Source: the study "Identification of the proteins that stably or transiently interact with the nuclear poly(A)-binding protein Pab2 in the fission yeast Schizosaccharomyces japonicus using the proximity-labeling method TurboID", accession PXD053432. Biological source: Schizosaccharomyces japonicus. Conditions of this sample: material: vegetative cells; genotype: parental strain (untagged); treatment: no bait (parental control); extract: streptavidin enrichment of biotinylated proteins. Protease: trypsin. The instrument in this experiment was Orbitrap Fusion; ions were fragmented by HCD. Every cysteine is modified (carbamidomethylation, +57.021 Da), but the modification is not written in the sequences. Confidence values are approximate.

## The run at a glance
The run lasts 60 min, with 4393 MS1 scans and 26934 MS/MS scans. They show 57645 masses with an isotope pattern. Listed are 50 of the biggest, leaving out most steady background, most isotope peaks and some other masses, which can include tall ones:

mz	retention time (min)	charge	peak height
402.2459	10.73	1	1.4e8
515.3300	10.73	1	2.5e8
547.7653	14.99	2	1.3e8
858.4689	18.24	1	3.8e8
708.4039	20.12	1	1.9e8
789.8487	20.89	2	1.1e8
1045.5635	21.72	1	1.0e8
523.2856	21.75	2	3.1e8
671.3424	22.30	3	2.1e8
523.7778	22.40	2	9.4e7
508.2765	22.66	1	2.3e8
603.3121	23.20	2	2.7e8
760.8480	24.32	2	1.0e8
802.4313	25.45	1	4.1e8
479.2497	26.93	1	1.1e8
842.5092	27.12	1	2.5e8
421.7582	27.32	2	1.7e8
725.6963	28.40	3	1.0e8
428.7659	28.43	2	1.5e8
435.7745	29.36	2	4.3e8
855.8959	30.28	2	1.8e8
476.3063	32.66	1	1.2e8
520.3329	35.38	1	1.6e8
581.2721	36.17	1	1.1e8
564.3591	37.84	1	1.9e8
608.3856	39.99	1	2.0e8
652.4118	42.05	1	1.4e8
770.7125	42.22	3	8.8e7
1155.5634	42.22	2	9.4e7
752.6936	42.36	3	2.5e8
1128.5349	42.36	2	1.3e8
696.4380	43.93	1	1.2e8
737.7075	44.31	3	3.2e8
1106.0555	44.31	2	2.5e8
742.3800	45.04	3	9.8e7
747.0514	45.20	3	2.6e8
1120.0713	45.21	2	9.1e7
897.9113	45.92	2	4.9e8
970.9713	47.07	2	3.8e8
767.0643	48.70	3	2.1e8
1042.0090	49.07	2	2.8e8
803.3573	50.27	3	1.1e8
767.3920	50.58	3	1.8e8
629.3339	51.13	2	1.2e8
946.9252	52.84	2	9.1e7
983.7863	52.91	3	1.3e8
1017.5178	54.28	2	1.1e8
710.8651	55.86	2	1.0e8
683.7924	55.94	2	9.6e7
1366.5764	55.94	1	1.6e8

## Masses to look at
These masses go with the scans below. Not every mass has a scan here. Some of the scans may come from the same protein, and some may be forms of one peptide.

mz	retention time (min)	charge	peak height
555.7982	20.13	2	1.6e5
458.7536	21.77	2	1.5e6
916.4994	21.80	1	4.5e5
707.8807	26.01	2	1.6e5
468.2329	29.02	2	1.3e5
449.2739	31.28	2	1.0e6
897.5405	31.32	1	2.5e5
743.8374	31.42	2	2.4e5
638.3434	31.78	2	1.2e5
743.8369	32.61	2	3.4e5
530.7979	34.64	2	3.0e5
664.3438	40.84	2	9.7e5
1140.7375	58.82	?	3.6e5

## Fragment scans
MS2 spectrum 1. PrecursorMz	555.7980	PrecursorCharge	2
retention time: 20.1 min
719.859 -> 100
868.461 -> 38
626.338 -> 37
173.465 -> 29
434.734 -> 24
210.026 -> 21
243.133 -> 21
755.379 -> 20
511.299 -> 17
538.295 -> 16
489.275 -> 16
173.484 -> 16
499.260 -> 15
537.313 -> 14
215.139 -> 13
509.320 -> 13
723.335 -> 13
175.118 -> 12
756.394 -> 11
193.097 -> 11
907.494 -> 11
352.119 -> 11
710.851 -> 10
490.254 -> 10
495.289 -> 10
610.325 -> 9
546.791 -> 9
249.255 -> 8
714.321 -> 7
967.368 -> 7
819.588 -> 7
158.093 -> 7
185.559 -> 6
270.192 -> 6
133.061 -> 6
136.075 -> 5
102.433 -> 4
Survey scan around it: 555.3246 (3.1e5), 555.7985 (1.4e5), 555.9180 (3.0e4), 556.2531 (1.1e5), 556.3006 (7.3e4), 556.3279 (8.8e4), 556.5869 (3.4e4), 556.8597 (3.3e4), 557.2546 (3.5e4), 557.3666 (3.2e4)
Explained peaks: {"175.118": "y1", "489.275": "y4", "626.338": "y5", "755.379": "y6", "868.461": "y7", "434.734": "y7^2+", "499.260": "y8^2+", "243.133": "b2", "158.093": "y1-NH3", "490.254": "y8-H2O^2+", "215.139": "a2", "546.791": "p-H2O^2+"}
Candidate: LELEHSQVR, 0.99
Protein: Eukaryotic translation initiation factor 3 subunit E (int6, B6K2A8)

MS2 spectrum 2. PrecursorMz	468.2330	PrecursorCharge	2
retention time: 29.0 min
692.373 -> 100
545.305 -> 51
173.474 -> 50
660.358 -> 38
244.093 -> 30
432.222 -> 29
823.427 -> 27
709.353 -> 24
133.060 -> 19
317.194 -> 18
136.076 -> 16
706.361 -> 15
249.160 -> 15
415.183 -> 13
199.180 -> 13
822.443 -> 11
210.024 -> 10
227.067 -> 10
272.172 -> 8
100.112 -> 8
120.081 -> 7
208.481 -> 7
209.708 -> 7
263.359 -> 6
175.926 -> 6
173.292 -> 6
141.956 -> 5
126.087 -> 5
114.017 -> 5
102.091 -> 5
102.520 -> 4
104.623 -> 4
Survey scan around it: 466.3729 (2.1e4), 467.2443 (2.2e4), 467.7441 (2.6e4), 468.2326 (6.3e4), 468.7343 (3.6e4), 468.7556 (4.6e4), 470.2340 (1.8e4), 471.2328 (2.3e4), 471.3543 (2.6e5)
Explained peaks: {"317.194": "y3", "432.222": "y4", "545.305": "y5", "692.373": "y6", "244.093": "b2", "227.067": "b2-NH3", "120.081": "F immonium"}
Candidate: DQFLDAAR, 0.99
Protein: Eukaryotic translation initiation factor 3 subunit E (int6, B6K2A8)

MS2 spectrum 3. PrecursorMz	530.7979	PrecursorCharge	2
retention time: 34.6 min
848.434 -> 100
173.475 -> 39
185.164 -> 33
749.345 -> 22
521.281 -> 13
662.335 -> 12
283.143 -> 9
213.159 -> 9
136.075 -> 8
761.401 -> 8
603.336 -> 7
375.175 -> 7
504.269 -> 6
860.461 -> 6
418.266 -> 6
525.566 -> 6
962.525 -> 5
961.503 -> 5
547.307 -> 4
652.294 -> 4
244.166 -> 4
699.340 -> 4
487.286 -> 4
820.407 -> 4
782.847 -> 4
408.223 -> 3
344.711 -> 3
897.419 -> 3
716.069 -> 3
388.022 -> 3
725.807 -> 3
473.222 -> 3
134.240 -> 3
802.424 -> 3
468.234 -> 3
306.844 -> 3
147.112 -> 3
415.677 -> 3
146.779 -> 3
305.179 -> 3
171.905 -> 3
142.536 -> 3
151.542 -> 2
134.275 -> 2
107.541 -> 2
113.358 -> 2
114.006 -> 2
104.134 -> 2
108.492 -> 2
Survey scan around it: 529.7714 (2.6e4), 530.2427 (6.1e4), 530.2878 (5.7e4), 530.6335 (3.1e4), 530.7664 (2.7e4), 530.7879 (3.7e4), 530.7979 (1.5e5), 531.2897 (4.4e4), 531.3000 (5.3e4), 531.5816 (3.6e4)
Explained peaks: {"147.112": "y1", "305.179": "y3", "418.266": "y4", "547.307": "y5", "662.335": "y6", "761.401": "y7", "848.434": "y8", "213.159": "b2", "185.164": "a2"}
Candidate: VISVDELASK, 0.99
Protein: Eukaryotic translation initiation factor 3 subunit E (int6, B6K2A8)

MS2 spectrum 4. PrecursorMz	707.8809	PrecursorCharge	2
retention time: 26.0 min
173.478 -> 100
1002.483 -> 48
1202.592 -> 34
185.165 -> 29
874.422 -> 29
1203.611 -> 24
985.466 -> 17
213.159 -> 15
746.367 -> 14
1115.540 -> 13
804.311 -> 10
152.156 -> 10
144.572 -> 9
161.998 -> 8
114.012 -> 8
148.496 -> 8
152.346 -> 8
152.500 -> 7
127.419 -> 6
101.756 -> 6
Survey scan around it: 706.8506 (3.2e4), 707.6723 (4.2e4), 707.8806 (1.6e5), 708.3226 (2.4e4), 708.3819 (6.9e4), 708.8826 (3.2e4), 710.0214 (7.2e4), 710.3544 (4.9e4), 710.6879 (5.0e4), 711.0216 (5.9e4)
Explained peaks: {"746.367": "y6", "874.422": "y7", "1002.483": "y8", "1202.592": "y10", "213.159": "b2", "985.466": "y8-NH3", "185.165": "a2"}
Candidate: VLSIQQQNEEVK, 0.90
Protein: Ribosome biogenesis protein (rei1, B6K4Y2)

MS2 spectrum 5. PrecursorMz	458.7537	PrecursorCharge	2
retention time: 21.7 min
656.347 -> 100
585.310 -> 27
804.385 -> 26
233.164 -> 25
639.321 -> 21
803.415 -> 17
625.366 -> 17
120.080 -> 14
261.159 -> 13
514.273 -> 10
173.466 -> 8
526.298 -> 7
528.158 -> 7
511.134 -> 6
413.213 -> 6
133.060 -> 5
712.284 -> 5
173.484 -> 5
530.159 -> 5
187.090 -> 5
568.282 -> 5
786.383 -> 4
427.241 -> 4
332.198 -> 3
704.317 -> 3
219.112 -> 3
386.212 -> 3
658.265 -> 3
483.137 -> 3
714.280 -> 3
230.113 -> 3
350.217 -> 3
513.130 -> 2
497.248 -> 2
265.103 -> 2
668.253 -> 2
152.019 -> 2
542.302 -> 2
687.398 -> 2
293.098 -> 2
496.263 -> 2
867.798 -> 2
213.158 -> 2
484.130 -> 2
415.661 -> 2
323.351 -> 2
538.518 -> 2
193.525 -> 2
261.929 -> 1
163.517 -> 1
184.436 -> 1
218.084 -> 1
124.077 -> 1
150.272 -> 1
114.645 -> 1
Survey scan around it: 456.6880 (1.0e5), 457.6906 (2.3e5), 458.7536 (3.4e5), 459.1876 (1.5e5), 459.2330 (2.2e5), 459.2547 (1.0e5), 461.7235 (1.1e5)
Explained peaks: {"133.060": "y1", "230.113": "y2", "386.212": "y3", "514.273": "y4", "585.310": "y5", "656.347": "y6", "803.415": "y7", "261.159": "b2", "332.198": "b3", "687.398": "b6", "496.263": "y4-H2O", "497.248": "y4-NH3", "568.282": "y5-NH3", "639.321": "y6-NH3", "786.383": "y7-NH3", "233.164": "a2", "219.112": "internal-FA", "427.241": "internal-AAQR", "120.080": "F immonium"}
Candidate: LFAAQRPN, 0.99
Protein: 60S ribosomal protein L20 (rpl20Aa, B6K219)

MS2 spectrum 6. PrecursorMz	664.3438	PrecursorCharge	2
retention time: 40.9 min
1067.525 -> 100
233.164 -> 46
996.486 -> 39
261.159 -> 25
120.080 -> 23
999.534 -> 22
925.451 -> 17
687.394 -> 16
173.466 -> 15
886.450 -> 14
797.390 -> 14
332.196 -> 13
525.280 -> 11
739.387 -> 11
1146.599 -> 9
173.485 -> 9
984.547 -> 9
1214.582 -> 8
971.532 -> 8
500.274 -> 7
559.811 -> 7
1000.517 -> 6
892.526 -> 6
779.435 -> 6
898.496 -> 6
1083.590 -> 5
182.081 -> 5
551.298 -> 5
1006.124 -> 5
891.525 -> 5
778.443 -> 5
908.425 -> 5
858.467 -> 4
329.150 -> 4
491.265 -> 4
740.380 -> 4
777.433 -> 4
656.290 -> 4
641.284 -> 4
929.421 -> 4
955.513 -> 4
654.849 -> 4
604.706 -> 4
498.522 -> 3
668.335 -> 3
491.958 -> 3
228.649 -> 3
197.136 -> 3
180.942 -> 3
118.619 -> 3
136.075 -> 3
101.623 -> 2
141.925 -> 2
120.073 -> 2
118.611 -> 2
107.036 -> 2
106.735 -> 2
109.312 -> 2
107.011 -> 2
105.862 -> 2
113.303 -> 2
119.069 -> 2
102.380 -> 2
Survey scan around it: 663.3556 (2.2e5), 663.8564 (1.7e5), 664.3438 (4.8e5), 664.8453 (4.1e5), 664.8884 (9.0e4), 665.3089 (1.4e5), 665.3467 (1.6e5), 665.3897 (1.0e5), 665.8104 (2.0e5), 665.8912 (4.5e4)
Relative to scan 5, the neutral mass is about 411.18 Da heavier. Shared peaks include scan 5's b2, b3 and b6. Moved by the same mass: scan 5's y2 to 641.284 (y5 here), y3 to 797.390 (y6 here), y4 to 925.451 (y7 here), y5 to 996.486 (y8 here), y6 to 1067.525 (y9 here).
Explained peaks: {"182.081": "y1", "329.150": "y2", "641.284": "y5", "797.390": "y6", "925.451": "y7", "996.486": "y8", "1067.525": "y9", "1214.582": "y10", "261.159": "b2", "332.196": "b3", "687.394": "b6", "898.496": "b8", "999.534": "b9", "500.274": "b9^2+", "1146.599": "b10", "908.425": "y7-NH3", "491.265": "b9-H2O^2+", "233.164": "a2", "120.080": "F immonium", "136.075": "Y immonium"}
Candidate: LFAAQRPNTFY, 0.99
Protein: 60S ribosomal protein L20 (rpl20Aa, B6K219)

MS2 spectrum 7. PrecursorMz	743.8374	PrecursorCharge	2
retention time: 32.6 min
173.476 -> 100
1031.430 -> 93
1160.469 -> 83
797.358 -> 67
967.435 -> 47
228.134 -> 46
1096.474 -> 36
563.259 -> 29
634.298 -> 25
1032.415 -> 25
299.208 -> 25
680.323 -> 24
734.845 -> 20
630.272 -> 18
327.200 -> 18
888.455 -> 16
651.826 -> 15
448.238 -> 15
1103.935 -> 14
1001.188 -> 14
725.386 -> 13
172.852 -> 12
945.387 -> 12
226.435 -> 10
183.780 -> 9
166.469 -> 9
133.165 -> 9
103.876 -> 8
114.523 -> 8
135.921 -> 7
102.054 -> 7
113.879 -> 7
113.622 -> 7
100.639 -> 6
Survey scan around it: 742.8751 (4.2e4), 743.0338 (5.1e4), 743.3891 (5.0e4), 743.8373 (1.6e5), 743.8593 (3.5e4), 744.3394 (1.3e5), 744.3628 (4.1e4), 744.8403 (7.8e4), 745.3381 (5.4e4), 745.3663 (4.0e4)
Explained peaks: {"448.238": "y4", "563.259": "y5", "634.298": "y6", "797.358": "y7", "1031.430": "y9", "1160.469": "y10", "630.272": "y11^2+", "228.134": "b3", "327.200": "b4", "967.435": "y9-CH4SO", "1096.474": "y10-CH4SO", "299.208": "a4", "102.054": "E immonium"}
Candidate: VGAVESM[Oxidation]YADMAAR, 0.99
Protein: 60S ribosomal protein L20 (rpl20Aa, B6K219)

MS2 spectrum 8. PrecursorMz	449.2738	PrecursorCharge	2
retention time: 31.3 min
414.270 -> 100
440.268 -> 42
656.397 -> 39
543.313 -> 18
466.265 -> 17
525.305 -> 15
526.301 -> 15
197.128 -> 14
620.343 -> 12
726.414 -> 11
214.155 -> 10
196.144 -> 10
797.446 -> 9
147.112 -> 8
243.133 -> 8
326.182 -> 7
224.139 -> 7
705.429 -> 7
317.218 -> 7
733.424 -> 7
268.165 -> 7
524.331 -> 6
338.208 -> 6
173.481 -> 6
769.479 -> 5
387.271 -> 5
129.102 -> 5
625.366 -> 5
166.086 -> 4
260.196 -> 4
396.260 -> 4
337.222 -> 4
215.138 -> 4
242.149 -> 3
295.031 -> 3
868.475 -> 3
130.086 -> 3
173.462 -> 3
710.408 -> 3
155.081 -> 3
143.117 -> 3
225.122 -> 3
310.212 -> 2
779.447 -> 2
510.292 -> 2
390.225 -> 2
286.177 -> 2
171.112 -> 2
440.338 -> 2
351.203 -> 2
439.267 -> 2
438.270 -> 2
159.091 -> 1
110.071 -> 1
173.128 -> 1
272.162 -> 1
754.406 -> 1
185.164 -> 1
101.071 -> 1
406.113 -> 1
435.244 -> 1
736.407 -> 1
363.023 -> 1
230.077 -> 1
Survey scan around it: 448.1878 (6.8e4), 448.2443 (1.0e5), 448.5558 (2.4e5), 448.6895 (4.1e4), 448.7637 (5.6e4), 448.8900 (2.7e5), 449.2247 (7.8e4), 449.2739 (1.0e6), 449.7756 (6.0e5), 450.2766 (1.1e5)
Explained peaks: {"147.112": "y1", "260.196": "y2", "317.218": "y3", "414.270": "y4", "543.313": "y5", "272.162": "y5^2+", "656.397": "y6", "769.479": "y7", "242.149": "b2", "129.102": "y1-H2O", "130.086": "y1-NH3", "396.260": "y4-H2O", "525.305": "y5-H2O", "224.139": "b2-H2O", "225.122": "b2-NH3", "337.222": "b3-H2O", "338.208": "b3-NH3", "466.265": "b4-H2O", "620.343": "b6-H2O", "733.424": "b7-H2O", "101.071": "a1", "214.155": "a2", "440.268": "p-H2O^2+", "143.117": "internal-GL-CO", "155.081": "internal-PG", "171.112": "internal-GL", "215.138": "internal-LE-CO", "243.133": "internal-LE", "268.165": "internal-PGL"}
Candidate: QLLEPGLK, 0.99
Protein: 60S ribosomal protein L20 (rpl20Aa, B6K219)

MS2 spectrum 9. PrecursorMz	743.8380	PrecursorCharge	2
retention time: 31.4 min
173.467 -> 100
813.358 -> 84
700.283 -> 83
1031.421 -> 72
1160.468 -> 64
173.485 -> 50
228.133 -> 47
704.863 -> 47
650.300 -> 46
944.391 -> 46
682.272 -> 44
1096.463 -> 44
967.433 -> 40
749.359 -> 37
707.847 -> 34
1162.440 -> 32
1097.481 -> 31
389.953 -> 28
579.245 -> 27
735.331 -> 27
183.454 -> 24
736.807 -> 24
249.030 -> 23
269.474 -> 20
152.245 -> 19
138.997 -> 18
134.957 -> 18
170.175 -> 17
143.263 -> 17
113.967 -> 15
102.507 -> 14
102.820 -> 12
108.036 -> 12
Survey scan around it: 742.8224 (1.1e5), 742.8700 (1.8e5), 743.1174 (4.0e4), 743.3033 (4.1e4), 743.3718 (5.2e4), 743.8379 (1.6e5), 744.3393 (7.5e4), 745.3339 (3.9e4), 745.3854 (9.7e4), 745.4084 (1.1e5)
Same precursor as scan 7. A modification may sit on another residue here, which would move the fragments between the two sites. Recurring here: scan 7's b3, y9 and y10.
Explained peaks: {"579.245": "y5", "650.300": "y6", "813.358": "y7", "944.391": "y8", "1031.421": "y9", "1160.468": "y10", "228.133": "b3", "749.359": "y7-CH4SO", "1096.463": "y10-CH4SO", "735.331": "p-NH3^2+"}
Candidate: VGAVESMYADM[Oxidation]AAR, 0.99
Protein: 60S ribosomal protein L20 (rpl20Aa, B6K219)

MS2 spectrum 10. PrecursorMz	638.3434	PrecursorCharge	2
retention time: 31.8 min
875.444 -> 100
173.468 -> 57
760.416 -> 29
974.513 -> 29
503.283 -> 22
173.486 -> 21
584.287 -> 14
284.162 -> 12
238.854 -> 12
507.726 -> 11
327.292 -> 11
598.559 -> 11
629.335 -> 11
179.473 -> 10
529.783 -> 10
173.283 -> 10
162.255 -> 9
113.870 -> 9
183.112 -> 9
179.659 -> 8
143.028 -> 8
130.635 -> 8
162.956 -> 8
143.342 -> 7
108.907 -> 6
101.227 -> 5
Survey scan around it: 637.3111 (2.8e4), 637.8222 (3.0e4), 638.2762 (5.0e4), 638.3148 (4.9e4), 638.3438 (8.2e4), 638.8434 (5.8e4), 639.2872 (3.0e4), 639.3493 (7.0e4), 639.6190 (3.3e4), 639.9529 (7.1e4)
Explained peaks: {"503.283": "y5", "760.416": "y8", "875.444": "y9", "974.513": "y10", "183.112": "b2-H2O", "284.162": "b3-H2O", "629.335": "p-H2O^2+"}
Candidate: LSTVDGTVLADGK, 0.90
Protein: Enoyl reductase (tsc13, B6K0Z9)

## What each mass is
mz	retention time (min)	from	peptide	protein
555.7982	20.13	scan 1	LELEHSQVR	int6
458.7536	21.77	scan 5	LFAAQRPN	rpl20Aa
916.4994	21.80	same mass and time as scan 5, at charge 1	LFAAQRPN	rpl20Aa
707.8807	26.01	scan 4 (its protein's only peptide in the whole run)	VLSIQQQNEEVK	rei1 (rests on one peptide)
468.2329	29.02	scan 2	DQFLDAAR	int6
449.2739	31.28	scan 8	QLLEPGLK	rpl20Aa
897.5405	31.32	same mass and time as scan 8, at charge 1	QLLEPGLK	rpl20Aa
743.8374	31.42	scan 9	VGAVESMYADM[Oxidation]AAR	rpl20Aa
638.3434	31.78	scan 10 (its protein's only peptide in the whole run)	LSTVDGTVLADGK	tsc13 (rests on one peptide)
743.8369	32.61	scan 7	VGAVESM[Oxidation]YADMAAR	rpl20Aa
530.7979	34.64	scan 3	VISVDELASK	int6
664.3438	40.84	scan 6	LFAAQRPNTFY	rpl20Aa
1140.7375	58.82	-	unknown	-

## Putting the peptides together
- Scans 1, 2 and 3: 3 peptides of Eukaryotic translation initiation factor 3 subunit E (int6, B6K2A8). These scans cover residues 380-387 and 400-418 of its 528 residues.
- Scans 5, 6, 7, 8 and 9: 4 peptides of 60S ribosomal protein L20 (rpl20Aa, B6K219). These scans cover residues 99-112, 141-148 and 161-171 of its 171 residues.